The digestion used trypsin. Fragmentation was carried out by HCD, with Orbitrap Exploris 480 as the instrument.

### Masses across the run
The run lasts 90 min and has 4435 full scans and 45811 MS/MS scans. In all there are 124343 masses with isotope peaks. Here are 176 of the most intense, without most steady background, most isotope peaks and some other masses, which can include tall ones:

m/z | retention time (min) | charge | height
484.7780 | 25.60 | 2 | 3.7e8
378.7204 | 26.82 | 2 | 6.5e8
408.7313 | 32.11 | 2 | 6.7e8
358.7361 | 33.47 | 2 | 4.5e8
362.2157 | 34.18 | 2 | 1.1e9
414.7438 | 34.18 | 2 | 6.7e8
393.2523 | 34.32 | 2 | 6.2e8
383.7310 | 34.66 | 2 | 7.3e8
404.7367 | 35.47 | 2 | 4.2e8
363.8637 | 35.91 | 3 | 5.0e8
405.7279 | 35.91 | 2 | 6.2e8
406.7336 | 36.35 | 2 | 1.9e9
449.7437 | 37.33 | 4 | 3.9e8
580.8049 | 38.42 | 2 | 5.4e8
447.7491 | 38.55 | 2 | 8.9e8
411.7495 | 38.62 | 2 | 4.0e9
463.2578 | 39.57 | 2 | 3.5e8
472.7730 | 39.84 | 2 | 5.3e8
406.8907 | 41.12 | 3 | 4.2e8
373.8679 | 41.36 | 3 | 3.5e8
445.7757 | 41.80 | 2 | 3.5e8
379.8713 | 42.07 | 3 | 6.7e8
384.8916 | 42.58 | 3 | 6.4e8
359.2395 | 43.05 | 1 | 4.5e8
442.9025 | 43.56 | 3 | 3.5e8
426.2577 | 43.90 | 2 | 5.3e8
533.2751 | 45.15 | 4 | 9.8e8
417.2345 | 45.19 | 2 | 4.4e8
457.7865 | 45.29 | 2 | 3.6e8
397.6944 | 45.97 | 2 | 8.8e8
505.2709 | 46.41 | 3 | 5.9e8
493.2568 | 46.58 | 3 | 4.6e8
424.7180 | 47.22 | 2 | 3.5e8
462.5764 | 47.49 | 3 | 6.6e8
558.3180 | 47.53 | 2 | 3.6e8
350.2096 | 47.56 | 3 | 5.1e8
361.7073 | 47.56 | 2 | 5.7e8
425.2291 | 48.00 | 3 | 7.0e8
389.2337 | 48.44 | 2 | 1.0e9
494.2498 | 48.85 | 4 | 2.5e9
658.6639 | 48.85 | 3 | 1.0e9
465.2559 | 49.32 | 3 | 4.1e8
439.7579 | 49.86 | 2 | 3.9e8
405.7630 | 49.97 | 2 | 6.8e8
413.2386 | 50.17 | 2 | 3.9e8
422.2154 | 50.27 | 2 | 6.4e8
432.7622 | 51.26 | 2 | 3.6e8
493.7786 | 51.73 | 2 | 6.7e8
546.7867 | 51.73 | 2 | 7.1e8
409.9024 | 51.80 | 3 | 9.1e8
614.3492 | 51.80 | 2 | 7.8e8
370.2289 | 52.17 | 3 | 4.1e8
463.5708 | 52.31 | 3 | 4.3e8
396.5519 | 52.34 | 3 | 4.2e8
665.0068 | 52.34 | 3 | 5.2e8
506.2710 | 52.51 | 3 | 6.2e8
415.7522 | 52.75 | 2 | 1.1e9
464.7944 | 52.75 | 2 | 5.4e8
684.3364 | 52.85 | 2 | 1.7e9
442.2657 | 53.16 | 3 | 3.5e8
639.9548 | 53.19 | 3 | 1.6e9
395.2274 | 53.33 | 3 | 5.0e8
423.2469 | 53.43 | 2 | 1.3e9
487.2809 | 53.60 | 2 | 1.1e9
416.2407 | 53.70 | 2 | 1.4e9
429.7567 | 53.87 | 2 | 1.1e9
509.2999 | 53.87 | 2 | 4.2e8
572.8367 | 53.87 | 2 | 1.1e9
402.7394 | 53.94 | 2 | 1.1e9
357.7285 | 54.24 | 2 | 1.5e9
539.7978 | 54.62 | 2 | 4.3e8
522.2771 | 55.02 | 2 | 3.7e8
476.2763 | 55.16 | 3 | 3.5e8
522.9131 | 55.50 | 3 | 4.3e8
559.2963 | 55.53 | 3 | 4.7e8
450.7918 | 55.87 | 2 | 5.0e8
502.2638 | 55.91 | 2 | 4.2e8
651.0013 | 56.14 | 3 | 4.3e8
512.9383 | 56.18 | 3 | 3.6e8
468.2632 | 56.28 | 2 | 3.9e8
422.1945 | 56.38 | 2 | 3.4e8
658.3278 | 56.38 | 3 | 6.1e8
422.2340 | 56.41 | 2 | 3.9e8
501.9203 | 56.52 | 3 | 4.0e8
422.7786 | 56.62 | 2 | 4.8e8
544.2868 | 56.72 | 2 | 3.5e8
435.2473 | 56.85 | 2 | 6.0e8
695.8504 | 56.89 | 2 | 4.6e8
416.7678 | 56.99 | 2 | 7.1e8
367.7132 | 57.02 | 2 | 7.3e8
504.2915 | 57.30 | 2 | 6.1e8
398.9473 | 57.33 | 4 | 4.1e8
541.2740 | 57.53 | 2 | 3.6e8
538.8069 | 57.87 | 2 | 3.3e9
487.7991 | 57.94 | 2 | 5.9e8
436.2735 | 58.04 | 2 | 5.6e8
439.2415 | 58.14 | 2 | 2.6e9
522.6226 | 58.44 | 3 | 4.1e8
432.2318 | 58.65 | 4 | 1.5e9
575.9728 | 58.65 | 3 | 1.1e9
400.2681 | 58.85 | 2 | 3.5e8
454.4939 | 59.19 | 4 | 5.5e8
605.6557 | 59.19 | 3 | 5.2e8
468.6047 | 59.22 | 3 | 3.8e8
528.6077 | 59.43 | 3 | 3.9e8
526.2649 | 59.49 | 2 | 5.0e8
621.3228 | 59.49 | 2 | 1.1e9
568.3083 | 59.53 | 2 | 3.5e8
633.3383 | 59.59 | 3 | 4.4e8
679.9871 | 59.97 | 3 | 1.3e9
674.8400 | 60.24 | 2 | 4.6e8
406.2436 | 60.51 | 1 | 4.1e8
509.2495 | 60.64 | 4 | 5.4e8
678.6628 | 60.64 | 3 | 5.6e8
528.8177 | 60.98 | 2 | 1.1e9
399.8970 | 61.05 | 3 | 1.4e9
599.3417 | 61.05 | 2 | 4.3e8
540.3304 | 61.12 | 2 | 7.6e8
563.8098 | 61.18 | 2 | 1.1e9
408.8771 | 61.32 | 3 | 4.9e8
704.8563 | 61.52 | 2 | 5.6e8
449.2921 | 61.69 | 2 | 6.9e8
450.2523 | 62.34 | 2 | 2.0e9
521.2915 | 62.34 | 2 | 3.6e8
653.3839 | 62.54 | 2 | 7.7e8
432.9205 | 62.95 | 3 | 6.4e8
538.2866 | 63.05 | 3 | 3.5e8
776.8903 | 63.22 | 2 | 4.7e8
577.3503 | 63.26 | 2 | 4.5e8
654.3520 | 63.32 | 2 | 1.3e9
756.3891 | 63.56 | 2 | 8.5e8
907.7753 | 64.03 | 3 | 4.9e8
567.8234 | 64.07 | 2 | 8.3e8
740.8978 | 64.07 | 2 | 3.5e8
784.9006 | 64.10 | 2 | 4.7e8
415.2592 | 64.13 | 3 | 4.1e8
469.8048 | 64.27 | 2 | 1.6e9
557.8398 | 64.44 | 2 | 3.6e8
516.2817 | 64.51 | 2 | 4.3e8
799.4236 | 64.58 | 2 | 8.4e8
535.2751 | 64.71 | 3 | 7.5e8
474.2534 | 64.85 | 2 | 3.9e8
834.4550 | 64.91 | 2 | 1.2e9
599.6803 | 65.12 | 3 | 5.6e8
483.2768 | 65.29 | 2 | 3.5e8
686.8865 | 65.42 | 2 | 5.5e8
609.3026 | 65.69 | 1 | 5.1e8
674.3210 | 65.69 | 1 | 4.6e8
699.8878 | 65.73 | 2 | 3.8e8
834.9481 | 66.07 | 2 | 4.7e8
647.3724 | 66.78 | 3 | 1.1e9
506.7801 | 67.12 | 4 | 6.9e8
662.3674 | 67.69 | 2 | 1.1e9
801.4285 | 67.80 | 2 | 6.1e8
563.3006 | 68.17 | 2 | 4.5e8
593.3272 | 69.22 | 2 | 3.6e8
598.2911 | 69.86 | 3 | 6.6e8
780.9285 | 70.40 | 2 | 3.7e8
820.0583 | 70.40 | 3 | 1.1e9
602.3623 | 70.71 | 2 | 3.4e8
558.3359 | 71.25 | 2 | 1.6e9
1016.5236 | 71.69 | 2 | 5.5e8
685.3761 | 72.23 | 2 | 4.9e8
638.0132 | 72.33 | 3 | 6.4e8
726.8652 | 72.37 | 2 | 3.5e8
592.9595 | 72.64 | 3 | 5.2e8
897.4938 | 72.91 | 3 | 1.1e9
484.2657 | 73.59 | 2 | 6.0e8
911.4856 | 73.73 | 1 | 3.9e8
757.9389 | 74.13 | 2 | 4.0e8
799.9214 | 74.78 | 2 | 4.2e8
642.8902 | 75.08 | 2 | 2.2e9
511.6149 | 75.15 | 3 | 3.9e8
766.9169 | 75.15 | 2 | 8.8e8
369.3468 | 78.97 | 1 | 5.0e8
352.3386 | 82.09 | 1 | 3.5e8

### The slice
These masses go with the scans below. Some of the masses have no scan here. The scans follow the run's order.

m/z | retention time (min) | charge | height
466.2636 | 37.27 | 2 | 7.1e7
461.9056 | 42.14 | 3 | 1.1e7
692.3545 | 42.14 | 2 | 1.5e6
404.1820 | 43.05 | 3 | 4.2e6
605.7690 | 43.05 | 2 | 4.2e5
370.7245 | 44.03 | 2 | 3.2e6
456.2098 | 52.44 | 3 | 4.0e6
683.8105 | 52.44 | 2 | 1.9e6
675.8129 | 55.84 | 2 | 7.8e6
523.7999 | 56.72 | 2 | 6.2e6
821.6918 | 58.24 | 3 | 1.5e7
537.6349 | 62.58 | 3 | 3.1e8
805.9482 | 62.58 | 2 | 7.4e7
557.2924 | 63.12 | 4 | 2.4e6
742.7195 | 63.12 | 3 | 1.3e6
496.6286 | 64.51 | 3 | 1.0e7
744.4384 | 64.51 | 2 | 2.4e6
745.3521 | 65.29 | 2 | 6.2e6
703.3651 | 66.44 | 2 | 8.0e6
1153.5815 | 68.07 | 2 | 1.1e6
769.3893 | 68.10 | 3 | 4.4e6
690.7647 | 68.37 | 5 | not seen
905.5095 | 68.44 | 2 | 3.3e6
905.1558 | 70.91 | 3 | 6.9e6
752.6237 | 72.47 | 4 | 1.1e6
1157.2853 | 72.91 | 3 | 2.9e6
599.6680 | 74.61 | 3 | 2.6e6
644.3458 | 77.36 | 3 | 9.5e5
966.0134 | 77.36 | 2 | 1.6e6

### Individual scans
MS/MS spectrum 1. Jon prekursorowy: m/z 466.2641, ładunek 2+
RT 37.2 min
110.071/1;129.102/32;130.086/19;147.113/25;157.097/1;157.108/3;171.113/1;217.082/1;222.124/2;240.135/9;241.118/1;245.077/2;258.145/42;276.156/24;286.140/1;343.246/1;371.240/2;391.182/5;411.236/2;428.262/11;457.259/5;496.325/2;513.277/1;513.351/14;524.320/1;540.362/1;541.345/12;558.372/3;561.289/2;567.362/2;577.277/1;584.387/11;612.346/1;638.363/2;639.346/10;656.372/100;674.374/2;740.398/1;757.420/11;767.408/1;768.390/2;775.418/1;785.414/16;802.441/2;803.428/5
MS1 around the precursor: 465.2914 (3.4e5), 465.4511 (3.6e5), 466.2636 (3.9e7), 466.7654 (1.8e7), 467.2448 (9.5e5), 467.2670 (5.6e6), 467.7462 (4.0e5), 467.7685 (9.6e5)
First choice: RTLGIDEK (prob. 99%)
Peak identities:
147.113: y1
276.156: y2
391.182: y3
561.289: y5
674.374: y6
775.418: y7
371.240: b3
428.262: b4
541.345: b5
656.372: b6
785.414: b7
129.102: y1-H2O
130.086: y1-NH3
258.145: y2-H2O
411.236: b4-NH3
524.320: b5-NH3
638.363: b6-H2O
639.346: b6-NH3
767.408: b7-H2O
768.390: b7-NH3
343.246: a3
513.351: a5
757.420: a7
457.259: prec-H2O^2+
171.113: LG internal
217.082: DE-CO internal
245.077: DE internal
286.140: GID internal

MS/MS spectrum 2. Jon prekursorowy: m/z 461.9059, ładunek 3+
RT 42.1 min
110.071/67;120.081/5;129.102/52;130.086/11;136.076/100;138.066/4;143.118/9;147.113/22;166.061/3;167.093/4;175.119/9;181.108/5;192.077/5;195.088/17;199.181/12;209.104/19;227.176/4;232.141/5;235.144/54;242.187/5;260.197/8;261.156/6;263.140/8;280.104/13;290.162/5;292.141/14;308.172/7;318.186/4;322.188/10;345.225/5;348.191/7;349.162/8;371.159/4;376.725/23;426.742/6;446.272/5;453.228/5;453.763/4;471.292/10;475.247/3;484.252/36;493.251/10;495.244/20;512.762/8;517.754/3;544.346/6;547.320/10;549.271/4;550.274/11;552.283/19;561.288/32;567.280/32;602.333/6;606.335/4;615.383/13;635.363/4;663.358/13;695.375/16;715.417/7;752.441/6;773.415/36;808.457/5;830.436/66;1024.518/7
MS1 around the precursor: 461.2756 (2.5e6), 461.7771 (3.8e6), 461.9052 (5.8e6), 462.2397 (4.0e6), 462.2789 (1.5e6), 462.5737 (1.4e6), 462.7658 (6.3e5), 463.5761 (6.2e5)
First choice: VYPGHGPETTIGR (prob. 99%)
Peak identities:
175.119: y1
232.141: y2
345.225: y3
446.272: y4
547.320: y5
773.415: y7
830.436: y8
484.252: y9^2+
1024.518: y10
512.762: y10^2+
561.288: y11^2+
263.140: b2
475.247: y9-H2O^2+
552.283: y11-H2O^2+
235.144: a2
167.093: GH-CO internal
195.088: GH internal
292.141: PGH internal
349.162: PGHG internal
110.071: H immonium
136.076: Y immonium
Likely co-fragmented peptide: AHLMPINK/2 at m/z 462.26, with y1 147.113, b2 209.104, y2 261.156, b3 322.188, b4 453.228, y4 471.292, y5 602.333, y6 715.417

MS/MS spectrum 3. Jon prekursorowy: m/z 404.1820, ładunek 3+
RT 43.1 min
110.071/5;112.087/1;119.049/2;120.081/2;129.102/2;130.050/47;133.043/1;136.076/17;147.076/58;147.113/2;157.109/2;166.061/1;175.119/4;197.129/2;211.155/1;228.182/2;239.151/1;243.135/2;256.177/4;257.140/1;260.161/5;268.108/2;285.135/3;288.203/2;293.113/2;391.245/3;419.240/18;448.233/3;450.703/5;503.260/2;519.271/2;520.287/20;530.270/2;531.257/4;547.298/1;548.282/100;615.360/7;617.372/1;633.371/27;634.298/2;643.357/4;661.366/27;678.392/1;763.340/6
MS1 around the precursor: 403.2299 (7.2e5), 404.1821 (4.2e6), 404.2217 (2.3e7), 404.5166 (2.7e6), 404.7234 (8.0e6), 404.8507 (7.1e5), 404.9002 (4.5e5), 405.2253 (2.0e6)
First choice: YFHEDAC[+57.0215]IR (prob. 90%)
Peak identities:
175.119: y1
288.203: y2
448.233: y3
519.271: y4
634.298: y5
763.340: y6
450.703: y7^2+
157.109: y1-H2O
110.071: H immonium
112.087: R-NH3 immonium
120.081: F immonium
133.043: C(cam) immonium
136.076: Y immonium

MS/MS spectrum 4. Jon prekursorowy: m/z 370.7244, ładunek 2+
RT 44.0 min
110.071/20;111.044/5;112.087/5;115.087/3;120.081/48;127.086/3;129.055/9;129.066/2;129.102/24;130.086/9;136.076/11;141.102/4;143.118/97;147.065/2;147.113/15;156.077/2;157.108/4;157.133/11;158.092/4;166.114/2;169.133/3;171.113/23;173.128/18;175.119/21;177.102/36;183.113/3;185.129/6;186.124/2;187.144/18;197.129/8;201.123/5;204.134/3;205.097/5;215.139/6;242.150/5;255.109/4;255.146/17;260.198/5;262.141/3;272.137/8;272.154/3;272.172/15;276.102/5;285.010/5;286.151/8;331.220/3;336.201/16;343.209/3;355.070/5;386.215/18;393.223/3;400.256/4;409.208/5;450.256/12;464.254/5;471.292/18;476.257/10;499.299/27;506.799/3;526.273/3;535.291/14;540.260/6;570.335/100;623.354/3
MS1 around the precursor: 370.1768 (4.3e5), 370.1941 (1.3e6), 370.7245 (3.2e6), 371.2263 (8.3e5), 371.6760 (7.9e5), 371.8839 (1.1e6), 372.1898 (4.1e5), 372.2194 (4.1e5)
First choice: GIAINPR (prob. 70%)
Peak identities:
175.119: y1
272.172: y2
386.215: y3
499.299: y4
570.335: y5
171.113: b2
242.150: b3
157.108: y1-H2O
158.092: y1-NH3
255.146: y2-NH3
143.118: a2
157.133: IA-CO internal
185.129: IA internal
112.087: R-NH3 immonium

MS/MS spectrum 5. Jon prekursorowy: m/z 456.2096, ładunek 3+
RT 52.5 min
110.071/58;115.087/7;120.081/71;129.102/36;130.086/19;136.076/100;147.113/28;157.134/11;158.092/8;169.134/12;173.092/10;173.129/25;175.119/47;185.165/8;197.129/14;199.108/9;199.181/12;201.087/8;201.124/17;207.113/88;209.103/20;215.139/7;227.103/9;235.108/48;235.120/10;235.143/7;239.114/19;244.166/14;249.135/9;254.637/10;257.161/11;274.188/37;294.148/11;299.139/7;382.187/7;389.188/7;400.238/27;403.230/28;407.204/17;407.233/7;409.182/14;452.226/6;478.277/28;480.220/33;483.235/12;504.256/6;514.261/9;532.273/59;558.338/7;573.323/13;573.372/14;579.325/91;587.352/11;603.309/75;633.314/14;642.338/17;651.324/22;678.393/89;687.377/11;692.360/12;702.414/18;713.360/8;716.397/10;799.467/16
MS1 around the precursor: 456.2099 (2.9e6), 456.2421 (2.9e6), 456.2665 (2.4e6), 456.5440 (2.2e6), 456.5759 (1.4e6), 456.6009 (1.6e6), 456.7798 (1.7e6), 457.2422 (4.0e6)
First choice: HAAEAMDSFLM[+15.9949]K (prob. 98%)
Peak identities:
147.113: y1
294.148: y2
407.233: y3
209.103: b2
409.182: b4
480.220: b5
129.102: y1-H2O
130.086: y1-NH3
692.360: y6-CH4SO
452.226: a5
110.071: H immonium
120.081: F immonium
Likely co-fragmented peptide: FPHTPALAEEVR/3 at m/z 456.24, with y1 175.119, y2 274.188, b3 382.187, y3 403.230, b4 483.235, y4 532.273, y5 603.309, b6 651.324, y6 716.397

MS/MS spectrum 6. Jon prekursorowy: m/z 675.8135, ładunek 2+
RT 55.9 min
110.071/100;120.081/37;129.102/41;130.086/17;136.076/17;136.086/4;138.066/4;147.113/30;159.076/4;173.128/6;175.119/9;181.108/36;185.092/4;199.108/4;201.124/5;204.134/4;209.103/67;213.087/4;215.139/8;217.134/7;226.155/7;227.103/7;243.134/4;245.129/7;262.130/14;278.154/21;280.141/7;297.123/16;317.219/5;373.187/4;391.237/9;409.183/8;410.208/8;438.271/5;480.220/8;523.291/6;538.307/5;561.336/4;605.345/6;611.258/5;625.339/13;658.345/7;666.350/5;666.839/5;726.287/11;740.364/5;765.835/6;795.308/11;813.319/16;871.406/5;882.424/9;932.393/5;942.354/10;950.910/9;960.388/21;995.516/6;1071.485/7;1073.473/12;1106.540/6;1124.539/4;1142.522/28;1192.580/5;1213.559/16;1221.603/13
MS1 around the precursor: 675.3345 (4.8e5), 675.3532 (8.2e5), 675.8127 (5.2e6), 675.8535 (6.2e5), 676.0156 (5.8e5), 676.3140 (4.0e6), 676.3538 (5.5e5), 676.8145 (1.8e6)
Relative to scan 5, the neutral mass is about 15.99 Da lighter. Recurring here: that scan's b2, b4, b5 and y1. Moved by the same mass: scan 5's y2 to 278.154, y3 to 391.237.
First choice: HAAEAMDSFLMK (prob. 99%)
Peak identities:
147.113: y1
278.154: y2
391.237: y3
538.307: y4
625.339: y5
740.364: y6
871.406: y7
1071.485: y9
1142.522: y10
1213.559: y11
209.103: b2
280.141: b3
409.183: b4
480.220: b5
611.258: b6
726.287: b7
813.319: b8
960.388: b9
1073.473: b10
129.102: y1-H2O
130.086: y1-NH3
262.130: b3-H2O
795.308: b8-H2O
181.108: a2
932.393: a9
110.071: H immonium
120.081: F immonium

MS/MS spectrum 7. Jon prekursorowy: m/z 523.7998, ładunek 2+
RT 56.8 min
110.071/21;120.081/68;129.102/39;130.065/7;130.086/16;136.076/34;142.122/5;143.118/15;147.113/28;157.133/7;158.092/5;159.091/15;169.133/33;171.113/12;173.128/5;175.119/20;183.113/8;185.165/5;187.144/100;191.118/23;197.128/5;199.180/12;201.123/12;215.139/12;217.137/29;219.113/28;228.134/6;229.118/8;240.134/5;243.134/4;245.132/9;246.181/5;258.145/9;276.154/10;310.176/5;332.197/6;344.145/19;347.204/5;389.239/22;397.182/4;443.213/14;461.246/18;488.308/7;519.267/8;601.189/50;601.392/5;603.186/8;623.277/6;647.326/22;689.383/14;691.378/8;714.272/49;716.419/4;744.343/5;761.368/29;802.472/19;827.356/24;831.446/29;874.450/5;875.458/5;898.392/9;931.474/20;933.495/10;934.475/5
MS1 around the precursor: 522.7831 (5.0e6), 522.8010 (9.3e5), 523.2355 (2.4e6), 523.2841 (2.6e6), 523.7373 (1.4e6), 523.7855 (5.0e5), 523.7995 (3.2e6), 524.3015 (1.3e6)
First choice: LMINSVIEK (prob. 99%)
Peak identities:
147.113: y1
276.154: y2
389.239: y3
488.308: y4
689.383: y6
802.472: y7
245.132: b2
129.102: y1-H2O
130.086: y1-NH3
258.145: y2-H2O
217.137: a2

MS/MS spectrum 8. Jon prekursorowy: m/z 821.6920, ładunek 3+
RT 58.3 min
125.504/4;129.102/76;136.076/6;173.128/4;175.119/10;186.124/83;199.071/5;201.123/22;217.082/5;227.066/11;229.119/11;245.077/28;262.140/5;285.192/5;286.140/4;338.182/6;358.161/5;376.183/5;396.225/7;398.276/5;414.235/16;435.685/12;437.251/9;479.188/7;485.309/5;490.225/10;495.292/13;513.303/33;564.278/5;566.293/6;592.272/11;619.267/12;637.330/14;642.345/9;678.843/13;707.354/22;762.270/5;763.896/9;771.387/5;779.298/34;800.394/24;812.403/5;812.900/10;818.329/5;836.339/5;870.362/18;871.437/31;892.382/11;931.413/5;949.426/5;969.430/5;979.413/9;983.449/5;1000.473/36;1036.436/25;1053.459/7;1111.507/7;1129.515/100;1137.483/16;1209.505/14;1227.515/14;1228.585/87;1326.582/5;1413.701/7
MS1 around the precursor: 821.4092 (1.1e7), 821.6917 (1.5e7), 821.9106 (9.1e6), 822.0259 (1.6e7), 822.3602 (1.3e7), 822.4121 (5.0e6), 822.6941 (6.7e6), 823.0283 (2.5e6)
First choice: EDLPEDHIYDVTGSLC[+57.0215]ENNDK (prob. 99%)
Peak identities:
262.140: y2
376.183: y3
490.225: y4
619.267: y5
779.298: y6
892.382: y7
979.413: y8
1036.436: y9
1137.483: y10
1053.459: y18^2+
245.077: b2
358.161: b3
836.339: b7
949.426: b8
1227.515: b10
1326.582: b11
129.102: y1-H2O
762.270: y6-NH3
227.066: b2-H2O
818.329: b7-H2O
931.413: b8-H2O
1209.505: b10-H2O
217.082: a2
479.188: PEDH internal
592.272: PEDHI internal
136.076: Y immonium
Likely co-fragmented peptide: DLGKVEEAYAEVYR/2 at m/z 821.41, with y1 175.119, b2 229.119, b3 286.140, y2 338.182, b4 414.235, y3 437.251, b5 513.303, y4 566.293, y5 637.330, b6 642.345, b7 771.387, y6 800.394, y8 1000.473, y9 1129.515, y10 1228.585, y12 1413.701

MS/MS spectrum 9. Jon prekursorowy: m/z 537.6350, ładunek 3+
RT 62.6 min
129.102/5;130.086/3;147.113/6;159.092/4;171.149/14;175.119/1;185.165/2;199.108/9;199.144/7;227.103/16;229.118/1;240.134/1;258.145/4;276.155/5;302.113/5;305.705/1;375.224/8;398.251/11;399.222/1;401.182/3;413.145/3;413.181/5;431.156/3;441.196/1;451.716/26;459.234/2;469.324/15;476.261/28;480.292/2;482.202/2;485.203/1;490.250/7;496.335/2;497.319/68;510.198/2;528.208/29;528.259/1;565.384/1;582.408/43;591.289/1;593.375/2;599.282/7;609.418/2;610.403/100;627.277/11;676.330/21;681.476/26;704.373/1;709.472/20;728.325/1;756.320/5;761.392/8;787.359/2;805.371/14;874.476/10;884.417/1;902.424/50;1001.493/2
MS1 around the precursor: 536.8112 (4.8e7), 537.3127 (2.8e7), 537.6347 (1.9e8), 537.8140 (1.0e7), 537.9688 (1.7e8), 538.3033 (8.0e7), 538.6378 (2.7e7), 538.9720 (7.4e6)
First choice: RGIAVIVPEWDVEK (prob. 99%)
Peak identities:
147.113: y1
276.155: y2
375.224: y3
490.250: y4
676.330: y5
805.371: y6
902.424: y7
451.716: y7^2+
1001.493: y8
398.251: b4
497.319: b5
610.403: b6
305.705: b6^2+
709.472: b7
129.102: y1-H2O
130.086: y1-NH3
258.145: y2-H2O
787.359: y6-H2O
884.417: y7-H2O
480.292: b5-NH3
593.375: b6-NH3
469.324: a5
582.408: a6
681.476: a7
199.108: PE-CO internal
227.103: PE internal
229.118: VE internal
302.113: WD internal
401.182: WDV internal
413.145: EWD-H2O internal
413.181: PEW internal
431.156: EWD internal
528.208: PEWD internal
627.277: PEWDV internal
756.320: PEWDVE internal
159.092: W immonium
Likely co-fragmented peptide: VVLGLDPGFR/2 at m/z 536.81, with y1 175.119, b2 199.144, y4 476.261, y5 591.289, y6 704.373, y7 761.392, y8 874.476

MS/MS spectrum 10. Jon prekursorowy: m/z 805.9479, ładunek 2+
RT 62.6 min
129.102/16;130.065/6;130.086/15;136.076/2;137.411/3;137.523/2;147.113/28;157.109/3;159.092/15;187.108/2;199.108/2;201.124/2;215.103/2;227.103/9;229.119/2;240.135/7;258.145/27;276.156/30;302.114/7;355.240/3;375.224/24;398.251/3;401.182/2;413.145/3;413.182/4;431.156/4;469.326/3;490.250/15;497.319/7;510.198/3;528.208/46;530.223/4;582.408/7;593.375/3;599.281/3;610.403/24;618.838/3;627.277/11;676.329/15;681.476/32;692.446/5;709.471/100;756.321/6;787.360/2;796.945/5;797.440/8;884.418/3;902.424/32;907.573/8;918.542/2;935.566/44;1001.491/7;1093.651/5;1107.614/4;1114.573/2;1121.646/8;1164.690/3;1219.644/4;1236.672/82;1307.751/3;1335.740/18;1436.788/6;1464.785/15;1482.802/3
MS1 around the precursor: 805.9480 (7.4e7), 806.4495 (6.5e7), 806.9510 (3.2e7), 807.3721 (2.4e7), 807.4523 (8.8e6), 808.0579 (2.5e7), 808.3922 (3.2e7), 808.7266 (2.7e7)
Same neutral mass as scan 9, at another charge and at about the same time. Shared peaks include that scan's b7, y1, y2, y3, y4, y5, y7 and y8.
First choice: RGIAVIVPEWDVEK (prob. 99%)
Peak identities:
147.113: y1
276.156: y2
375.224: y3
490.250: y4
676.329: y5
902.424: y7
1001.491: y8
1114.573: y9
398.251: b4
497.319: b5
610.403: b6
709.471: b7
355.240: b7^2+
935.566: b9
1121.646: b10
1236.672: b11
618.838: b11^2+
1335.740: b12
1464.785: b13
129.102: y1-H2O
130.086: y1-NH3
258.145: y2-H2O
787.360: y6-H2O
884.418: y7-H2O
1436.788: y13-H2O
593.375: b6-NH3
692.446: b7-NH3
918.542: b9-NH3
1219.644: b11-NH3
469.326: a5
582.408: a6
681.476: a7
907.573: a9
1093.651: a10
1307.751: a12
796.945: prec-H2O^2+
797.440: prec-NH3^2+
187.108: DV-CO internal
199.108: PE-CO internal
201.124: VE-CO internal
215.103: DV internal
227.103: PE internal
229.119: VE internal
302.114: WD internal
401.182: WDV internal
413.145: EWD-H2O internal
413.182: PEW internal
431.156: EWD internal
528.208: PEWD internal
530.223: EWDV internal
627.277: PEWDV internal
756.321: PEWDVE internal
159.092: W immonium

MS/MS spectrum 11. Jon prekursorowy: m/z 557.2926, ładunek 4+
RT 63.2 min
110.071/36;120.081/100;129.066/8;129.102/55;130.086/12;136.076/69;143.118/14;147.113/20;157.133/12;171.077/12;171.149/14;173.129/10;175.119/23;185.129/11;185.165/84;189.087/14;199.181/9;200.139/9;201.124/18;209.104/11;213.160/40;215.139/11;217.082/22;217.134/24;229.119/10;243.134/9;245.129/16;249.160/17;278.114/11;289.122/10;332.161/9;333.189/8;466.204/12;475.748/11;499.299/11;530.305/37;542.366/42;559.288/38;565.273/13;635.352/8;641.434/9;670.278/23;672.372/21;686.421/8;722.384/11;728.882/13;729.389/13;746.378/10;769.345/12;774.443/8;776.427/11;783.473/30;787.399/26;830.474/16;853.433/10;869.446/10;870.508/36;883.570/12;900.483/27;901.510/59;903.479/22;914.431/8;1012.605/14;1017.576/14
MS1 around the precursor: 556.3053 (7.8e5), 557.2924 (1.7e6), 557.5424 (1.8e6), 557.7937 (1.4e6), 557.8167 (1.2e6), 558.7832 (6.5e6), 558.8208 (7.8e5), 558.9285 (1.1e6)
First choice: HADTSTGVMSNLEELVPAVKK (prob. 90%)
Peak identities:
147.113: y1
542.366: y5
641.434: y6
1012.605: y9
209.104: b2
670.278: b7
769.345: b8
129.102: y1-H2O
130.086: y1-NH3
110.071: H immonium

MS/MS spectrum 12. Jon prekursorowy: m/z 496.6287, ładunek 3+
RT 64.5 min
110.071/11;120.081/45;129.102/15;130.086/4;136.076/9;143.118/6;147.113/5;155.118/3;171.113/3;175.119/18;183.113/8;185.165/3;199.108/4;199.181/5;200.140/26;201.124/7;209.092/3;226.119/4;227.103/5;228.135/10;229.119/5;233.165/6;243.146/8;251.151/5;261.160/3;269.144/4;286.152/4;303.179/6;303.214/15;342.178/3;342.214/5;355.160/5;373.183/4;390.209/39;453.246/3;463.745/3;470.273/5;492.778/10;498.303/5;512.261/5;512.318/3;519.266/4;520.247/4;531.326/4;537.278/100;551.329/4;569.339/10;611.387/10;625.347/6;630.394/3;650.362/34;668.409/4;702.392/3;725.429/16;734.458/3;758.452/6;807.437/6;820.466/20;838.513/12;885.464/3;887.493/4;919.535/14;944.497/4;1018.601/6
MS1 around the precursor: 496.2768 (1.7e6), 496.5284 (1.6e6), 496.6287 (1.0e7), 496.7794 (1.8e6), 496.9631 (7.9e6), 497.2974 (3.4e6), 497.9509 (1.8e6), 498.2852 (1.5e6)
First choice: NINKVVGLIFSQR (prob. 99%)
Peak identities:
175.119: y1
303.179: y2
390.209: y3
537.278: y4
269.144: y4^2+
650.362: y5
820.466: y7
919.535: y8
1018.601: y9
228.135: b2
342.178: b3
470.273: b4
569.339: b5
668.409: b6
725.429: b7
838.513: b8
286.152: y2-NH3
373.183: y3-NH3
519.266: y4-H2O
520.247: y4-NH3
453.246: b4-NH3
551.329: b5-H2O
200.140: a2
143.118: GL-CO internal
171.113: GL internal
233.165: IF-CO internal
243.146: NK internal
261.160: IF internal
342.214: NKV internal
120.081: F immonium

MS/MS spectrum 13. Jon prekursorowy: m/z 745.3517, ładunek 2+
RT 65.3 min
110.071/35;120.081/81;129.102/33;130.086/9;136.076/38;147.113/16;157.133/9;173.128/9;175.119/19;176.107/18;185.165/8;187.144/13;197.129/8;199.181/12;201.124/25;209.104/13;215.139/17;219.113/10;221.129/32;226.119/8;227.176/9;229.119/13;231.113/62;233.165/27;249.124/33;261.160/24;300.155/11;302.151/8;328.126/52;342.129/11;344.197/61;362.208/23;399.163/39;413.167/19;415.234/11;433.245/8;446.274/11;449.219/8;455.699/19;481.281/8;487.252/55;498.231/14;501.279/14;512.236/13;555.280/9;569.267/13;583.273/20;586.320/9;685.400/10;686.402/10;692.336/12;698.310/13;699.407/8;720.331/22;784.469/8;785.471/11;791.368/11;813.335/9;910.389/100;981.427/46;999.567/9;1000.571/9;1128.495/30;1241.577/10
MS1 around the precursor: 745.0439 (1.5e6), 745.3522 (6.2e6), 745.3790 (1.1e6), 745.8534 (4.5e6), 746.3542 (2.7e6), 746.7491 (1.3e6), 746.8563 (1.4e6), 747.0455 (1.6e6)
First choice: FTLFAPDEAVAHGD (prob. 99%)
Peak identities:
328.126: y3
399.163: y4
498.231: y5
569.267: y6
698.310: y7
813.335: y8
910.389: y9
455.699: y9^2+
981.427: y10
1128.495: y11
1241.577: y12
249.124: b2
362.208: b3
231.113: b2-H2O
344.197: b3-H2O
221.129: a2
187.144: TL-CO internal
197.129: TL-H2O internal
209.104: AH internal
215.139: TL internal
219.113: FA internal
233.165: LF-CO internal
261.160: LF internal
300.155: EAV internal
342.129: PDE internal
413.167: APDE internal
433.245: TLFA internal
512.236: PDEAV internal
583.273: PDEAVA internal
110.071: H immonium
120.081: F immonium

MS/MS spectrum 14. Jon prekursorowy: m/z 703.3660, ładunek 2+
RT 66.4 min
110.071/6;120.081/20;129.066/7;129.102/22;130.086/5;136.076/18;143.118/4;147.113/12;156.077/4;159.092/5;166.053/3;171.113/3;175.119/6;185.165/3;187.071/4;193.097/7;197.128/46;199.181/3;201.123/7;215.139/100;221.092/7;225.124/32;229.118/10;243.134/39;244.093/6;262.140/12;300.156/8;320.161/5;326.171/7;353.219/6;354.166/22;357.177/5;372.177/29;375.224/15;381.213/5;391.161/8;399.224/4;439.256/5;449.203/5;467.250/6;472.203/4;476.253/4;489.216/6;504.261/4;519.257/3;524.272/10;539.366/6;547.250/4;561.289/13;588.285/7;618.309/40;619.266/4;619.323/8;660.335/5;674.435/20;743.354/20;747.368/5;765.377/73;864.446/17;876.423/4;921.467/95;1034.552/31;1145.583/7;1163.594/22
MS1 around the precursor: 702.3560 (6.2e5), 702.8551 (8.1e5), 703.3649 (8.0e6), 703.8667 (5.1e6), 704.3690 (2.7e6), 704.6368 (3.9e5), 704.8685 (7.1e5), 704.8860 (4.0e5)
First choice: EIEIGVFGGELDK (prob. 99%)
Peak identities:
147.113: y1
262.140: y2
375.224: y3
504.261: y4
561.289: y5
618.309: y6
765.377: y7
864.446: y8
921.467: y9
1034.552: y10
1163.594: y11
243.134: b2
372.177: b3
129.102: y1-H2O
130.086: y1-NH3
747.368: y7-H2O
1145.583: y11-H2O
225.124: b2-H2O
354.166: b3-H2O
467.250: b4-H2O
524.272: b5-H2O
215.139: a2
143.118: IG-CO internal
171.113: IG internal
187.071: GE internal
201.123: LD-CO internal
229.118: LD internal
244.093: GGE internal
300.156: EIG internal
357.177: GGEL internal
391.161: FGGE internal
399.224: EIGV internal
120.081: F immonium

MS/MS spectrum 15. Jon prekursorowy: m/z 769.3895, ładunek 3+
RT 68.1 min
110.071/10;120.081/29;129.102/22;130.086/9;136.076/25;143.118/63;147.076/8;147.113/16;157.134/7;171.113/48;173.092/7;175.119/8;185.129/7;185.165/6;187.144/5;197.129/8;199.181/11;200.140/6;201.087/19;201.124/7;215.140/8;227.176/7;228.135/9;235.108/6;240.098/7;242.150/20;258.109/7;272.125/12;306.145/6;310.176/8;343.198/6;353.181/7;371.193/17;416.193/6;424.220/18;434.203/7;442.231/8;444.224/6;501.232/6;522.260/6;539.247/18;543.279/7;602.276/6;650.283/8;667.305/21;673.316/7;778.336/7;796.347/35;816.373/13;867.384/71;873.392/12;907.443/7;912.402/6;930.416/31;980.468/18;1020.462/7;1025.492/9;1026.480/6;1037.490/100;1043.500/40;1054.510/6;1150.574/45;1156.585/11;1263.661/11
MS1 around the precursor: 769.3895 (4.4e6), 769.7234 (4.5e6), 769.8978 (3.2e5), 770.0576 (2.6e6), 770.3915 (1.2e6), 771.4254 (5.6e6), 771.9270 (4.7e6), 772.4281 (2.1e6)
First choice: AVAEATSGENLLIGIAEQDNYK (prob. 99%)
Peak identities:
147.113: y1
310.176: y2
424.220: y3
539.247: y4
667.305: y5
796.347: y6
867.384: y7
980.468: y8
1037.490: y9
1150.574: y10
1263.661: y11
171.113: b2
242.150: b3
371.193: b4
442.231: b5
543.279: b6
816.373: b9
930.416: b10
1043.500: b11
1156.585: b12
129.102: y1-H2O
130.086: y1-NH3
147.076: y2-NH3^2+
650.283: y5-NH3
778.336: y6-H2O
1020.462: y9-NH3
353.181: b4-H2O
912.402: b10-H2O
1025.492: b11-H2O
1026.480: b11-NH3
143.118: a2
343.198: a4
157.134: IA-CO internal
173.092: AT internal
185.129: IA internal
199.181: LL-CO internal
200.140: NL-CO internal
201.087: AE internal
227.176: LL internal
228.135: NL internal
240.098: EQ-H2O internal
258.109: EQ internal
272.125: AEA internal
136.076: Y immonium

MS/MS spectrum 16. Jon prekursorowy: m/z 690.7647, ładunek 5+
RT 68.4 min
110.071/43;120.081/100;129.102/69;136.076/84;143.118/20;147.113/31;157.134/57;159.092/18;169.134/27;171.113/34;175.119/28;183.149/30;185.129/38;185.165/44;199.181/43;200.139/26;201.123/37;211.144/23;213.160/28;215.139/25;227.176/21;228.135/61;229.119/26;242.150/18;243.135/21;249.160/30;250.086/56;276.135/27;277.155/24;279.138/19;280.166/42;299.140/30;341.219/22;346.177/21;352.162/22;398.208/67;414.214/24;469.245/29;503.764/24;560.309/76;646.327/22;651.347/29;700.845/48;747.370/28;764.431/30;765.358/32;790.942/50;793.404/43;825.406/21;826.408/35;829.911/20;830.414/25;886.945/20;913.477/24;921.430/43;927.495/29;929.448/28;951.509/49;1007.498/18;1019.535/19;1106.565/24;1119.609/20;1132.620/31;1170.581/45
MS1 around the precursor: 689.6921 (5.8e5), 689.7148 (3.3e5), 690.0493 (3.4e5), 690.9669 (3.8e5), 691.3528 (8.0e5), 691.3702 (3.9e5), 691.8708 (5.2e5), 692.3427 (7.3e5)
First choice: no peptide assigned

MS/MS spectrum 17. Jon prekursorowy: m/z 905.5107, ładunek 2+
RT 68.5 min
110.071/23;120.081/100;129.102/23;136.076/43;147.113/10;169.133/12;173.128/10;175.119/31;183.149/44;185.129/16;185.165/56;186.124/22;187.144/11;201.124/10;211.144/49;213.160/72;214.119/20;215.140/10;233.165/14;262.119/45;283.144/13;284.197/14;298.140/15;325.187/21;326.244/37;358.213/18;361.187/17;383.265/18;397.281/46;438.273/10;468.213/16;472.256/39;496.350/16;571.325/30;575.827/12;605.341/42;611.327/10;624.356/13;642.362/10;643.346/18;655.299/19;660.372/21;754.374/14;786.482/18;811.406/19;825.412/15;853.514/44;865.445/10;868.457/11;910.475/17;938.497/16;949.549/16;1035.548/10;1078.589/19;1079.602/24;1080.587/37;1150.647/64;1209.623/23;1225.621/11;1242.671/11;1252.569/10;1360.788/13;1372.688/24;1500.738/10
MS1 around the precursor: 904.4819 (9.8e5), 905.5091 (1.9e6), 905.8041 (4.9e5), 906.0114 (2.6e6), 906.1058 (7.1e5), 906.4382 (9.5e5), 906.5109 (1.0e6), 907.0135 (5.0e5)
First choice: VIIAVNKDPEAPIFNVA (prob. 99%)
Peak identities:
660.372: y6
213.160: b2
326.244: b3
397.281: b4
496.350: b5
853.514: b8
1079.602: b10
1150.647: b11
575.827: b11^2+
624.356: b12^2+
1360.788: b13
643.346: y6-NH3
185.165: a2
284.197: IAV internal
298.140: PEA internal
358.213: PIF internal
361.187: FNV internal
472.256: PIFN internal
571.325: PIFNV internal
120.081: F immonium

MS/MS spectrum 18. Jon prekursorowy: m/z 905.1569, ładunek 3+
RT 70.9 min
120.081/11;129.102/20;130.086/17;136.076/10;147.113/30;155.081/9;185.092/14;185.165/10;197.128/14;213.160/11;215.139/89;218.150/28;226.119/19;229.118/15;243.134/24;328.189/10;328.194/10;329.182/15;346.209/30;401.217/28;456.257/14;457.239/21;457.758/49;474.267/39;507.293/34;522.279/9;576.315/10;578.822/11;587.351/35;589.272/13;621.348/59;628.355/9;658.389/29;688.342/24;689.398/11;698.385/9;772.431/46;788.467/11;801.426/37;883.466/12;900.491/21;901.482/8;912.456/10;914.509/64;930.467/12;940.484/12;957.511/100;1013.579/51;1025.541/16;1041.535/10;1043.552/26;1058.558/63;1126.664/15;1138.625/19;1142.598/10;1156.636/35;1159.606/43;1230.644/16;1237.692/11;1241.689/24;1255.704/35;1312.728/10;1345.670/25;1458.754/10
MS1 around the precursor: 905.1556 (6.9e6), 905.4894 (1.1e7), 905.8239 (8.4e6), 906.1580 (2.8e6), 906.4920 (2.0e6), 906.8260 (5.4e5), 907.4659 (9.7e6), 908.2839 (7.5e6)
First choice: EIPGAPHEVLLVLDATTGQNALQQAK (prob. 95%)
Peak identities:
147.113: y1
218.150: y2
346.209: y3
474.267: y4
587.351: y5
658.389: y6
772.431: y7
900.491: y8
957.511: y9
1058.558: y10
1159.606: y11
1230.644: y12
1345.670: y13
1458.754: y14
243.134: b2
930.467: b9
1043.552: b10
522.279: b10^2+
1156.636: b11
578.822: b11^2+
1255.704: b12
628.355: b12^2+
129.102: y1-H2O
130.086: y1-NH3
329.182: y3-NH3
456.257: y4-H2O
457.239: y4-NH3
883.466: y8-NH3
940.484: y9-NH3
1041.535: y10-NH3
912.456: b9-H2O
1025.541: b10-H2O
1138.625: b11-H2O
1237.692: b12-H2O
215.139: a2
155.081: PG internal
185.165: VL-CO internal
213.160: VL internal
226.119: PGA internal
229.118: EV internal
328.189: VLD internal
576.315: PHEVL internal
589.272: PGAPHE internal
689.398: PHEVLL internal

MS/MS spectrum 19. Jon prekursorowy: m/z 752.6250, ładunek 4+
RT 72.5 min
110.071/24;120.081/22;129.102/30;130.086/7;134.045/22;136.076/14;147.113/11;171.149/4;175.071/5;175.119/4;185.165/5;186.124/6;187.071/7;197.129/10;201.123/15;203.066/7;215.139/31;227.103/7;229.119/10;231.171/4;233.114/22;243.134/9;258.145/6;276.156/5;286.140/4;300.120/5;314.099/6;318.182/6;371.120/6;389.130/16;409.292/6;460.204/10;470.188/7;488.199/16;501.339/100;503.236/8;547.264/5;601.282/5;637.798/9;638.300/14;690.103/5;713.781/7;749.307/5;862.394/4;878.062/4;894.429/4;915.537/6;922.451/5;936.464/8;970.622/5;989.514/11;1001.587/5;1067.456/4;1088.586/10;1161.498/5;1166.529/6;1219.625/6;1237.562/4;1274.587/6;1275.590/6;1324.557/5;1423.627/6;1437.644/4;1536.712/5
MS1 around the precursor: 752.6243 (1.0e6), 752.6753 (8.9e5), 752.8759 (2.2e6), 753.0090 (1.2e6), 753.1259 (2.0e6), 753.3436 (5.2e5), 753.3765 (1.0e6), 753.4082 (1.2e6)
First choice: EIVEGKHDN[+0.9840]LPEAAFHMVGTIEEAIEK (prob. 70%); or EIVEGKHDNLPEAAFHMVGTIEEAIEK via the M+1 peak (prob. 10%)
Peak identities (top candidate):
147.113: y1
276.156: y2
989.514: y9
1088.586: y10
1219.625: y11
936.464: y17^2+
922.451: y25^3+
243.134: b2
129.102: y1-H2O
130.086: y1-NH3
258.145: y2-H2O
503.236: b9-H2O^2+
215.139: a2
286.140: VEG internal
110.071: H immonium
120.081: F immonium

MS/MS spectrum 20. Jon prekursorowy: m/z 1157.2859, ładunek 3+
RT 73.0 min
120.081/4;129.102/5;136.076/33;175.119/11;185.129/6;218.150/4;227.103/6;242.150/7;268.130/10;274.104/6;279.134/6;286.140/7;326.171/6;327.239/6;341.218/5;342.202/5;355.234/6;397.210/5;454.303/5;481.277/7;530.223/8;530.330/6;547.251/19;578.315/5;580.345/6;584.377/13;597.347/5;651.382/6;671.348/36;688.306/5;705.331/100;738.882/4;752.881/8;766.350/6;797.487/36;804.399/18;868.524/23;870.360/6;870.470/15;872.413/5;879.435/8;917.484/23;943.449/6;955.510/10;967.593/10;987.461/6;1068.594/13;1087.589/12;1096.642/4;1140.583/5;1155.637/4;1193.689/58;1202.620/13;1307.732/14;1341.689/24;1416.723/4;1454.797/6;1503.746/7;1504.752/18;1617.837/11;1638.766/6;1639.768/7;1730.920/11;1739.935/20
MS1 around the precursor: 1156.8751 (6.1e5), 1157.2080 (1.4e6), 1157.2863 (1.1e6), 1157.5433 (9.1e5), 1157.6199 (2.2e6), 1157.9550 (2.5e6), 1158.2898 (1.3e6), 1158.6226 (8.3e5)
First choice: IAGIVKDEELSADYIIPSTFNPEVAPAVAAAVAK (prob. 99%)
Peak identities:
218.150: y2
530.330: y6
797.487: y9
868.524: y10
967.593: y11
1096.642: y12
1193.689: y13
597.347: y13^2+
1307.732: y14
1454.797: y15
1739.935: y18
870.470: y18^2+
185.129: b2
242.150: b3
355.234: b4
454.303: b5
955.510: b9
1068.594: b10
578.315: b11^2+
1341.689: b13
671.348: b13^2+
1504.752: b14
752.881: b14^2+
1617.837: b15
1730.920: b16
129.102: y1-H2O
327.239: a4
227.103: PE internal
268.130: PST-H2O internal
274.104: SAD internal
286.140: PST internal
326.171: PEV internal
341.218: AGIV internal
397.210: PEVA internal
481.277: PAVAAA internal
547.251: PSTFN internal
120.081: F immonium
136.076: Y immonium

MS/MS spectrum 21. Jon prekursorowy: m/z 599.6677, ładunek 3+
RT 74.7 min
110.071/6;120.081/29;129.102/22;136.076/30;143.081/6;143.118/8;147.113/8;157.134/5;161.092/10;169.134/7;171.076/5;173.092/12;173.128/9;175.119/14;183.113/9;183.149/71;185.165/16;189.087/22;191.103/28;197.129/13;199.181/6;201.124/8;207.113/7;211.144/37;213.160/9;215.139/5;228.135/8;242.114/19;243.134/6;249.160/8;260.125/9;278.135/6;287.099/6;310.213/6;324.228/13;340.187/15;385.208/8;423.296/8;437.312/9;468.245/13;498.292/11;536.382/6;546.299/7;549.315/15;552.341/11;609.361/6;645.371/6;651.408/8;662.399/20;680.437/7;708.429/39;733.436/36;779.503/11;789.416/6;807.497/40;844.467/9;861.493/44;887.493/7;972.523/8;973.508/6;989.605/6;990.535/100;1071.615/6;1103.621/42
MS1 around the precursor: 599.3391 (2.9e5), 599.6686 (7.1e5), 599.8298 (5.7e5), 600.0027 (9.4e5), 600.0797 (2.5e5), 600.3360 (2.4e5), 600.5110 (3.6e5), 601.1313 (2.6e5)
First choice: DGNLLNVAIELVGEGRK (prob. 90%)
Peak identities:
147.113: y1
546.299: y5
645.371: y6
887.493: y8
1071.615: y10
287.099: b3
129.102: y1-H2O

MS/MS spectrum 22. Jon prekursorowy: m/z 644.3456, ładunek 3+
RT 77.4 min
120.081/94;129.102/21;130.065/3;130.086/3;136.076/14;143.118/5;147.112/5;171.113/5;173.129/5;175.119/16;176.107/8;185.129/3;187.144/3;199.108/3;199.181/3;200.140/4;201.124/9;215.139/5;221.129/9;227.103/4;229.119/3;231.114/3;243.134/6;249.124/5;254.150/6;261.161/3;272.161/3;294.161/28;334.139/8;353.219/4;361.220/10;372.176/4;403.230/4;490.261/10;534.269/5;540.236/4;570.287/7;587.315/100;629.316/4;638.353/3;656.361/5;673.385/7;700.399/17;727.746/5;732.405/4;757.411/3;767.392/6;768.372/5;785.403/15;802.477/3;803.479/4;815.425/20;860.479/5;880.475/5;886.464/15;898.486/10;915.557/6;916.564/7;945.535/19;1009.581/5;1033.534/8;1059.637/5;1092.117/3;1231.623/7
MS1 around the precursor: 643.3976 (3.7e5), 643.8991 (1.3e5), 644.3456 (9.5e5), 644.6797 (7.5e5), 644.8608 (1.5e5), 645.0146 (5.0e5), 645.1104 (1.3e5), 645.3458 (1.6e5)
First choice: IGVGSLEELFADIPESVR (prob. 99%)
Peak identities:
175.119: y1
361.220: y3
490.261: y4
587.315: y5
294.161: y5^2+
700.399: y6
815.425: y7
886.464: y8
1033.534: y9
171.113: b2
656.361: b7
785.403: b8
898.486: b9
1231.623: b12
570.287: y5-NH3
638.353: b7-H2O
767.392: b8-H2O
880.475: b9-H2O
143.118: a2
757.411: a8
173.129: SL-CO internal
199.108: PE-CO internal
201.124: SL internal
215.139: LE-CO internal
227.103: PE internal
229.119: DI internal
243.134: LE internal
261.161: LF internal
334.139: FAD internal
372.176: LEE internal
120.081: F immonium

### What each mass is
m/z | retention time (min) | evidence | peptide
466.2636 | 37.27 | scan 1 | RTLGIDEK
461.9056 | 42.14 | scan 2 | VYPGHGPETTIGR
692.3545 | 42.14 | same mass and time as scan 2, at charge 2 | VYPGHGPETTIGR
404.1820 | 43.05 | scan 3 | YFHEDAC[+57.0215]IR
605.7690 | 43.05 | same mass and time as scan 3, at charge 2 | YFHEDAC[+57.0215]IR
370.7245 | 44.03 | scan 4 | GIAINPR (uncertain)
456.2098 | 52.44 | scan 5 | HAAEAMDSFLM[+15.9949]K
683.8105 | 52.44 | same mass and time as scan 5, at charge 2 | HAAEAMDSFLM[+15.9949]K
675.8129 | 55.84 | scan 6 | HAAEAMDSFLMK
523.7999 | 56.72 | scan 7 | LMINSVIEK
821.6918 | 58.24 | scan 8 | EDLPEDHIYDVTGSLC[+57.0215]ENNDK
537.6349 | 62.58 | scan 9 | RGIAVIVPEWDVEK
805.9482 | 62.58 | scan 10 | RGIAVIVPEWDVEK
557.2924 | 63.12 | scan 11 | HADTSTGVMSNLEELVPAVKK
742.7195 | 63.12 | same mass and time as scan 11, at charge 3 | HADTSTGVMSNLEELVPAVKK
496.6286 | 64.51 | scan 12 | NINKVVGLIFSQR
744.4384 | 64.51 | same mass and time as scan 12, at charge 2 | NINKVVGLIFSQR
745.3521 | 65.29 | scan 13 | FTLFAPDEAVAHGD
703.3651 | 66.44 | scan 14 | EIEIGVFGGELDK
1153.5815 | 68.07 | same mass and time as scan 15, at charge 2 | AVAEATSGENLLIGIAEQDNYK
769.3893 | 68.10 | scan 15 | AVAEATSGENLLIGIAEQDNYK
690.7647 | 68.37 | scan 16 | unassigned
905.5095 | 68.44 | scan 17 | VIIAVNKDPEAPIFNVA
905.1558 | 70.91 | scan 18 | EIPGAPHEVLLVLDATTGQNALQQAK
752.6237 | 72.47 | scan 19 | EIVEGKHDN[+0.9840]LPEAAFHMVGTIEEAIEK (uncertain)
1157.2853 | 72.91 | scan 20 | IAGIVKDEELSADYIIPSTFNPEVAPAVAAAVAK
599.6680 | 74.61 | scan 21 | DGNLLNVAIELVGEGRK
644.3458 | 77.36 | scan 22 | IGVGSLEELFADIPESVR
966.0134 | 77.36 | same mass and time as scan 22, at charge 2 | IGVGSLEELFADIPESVR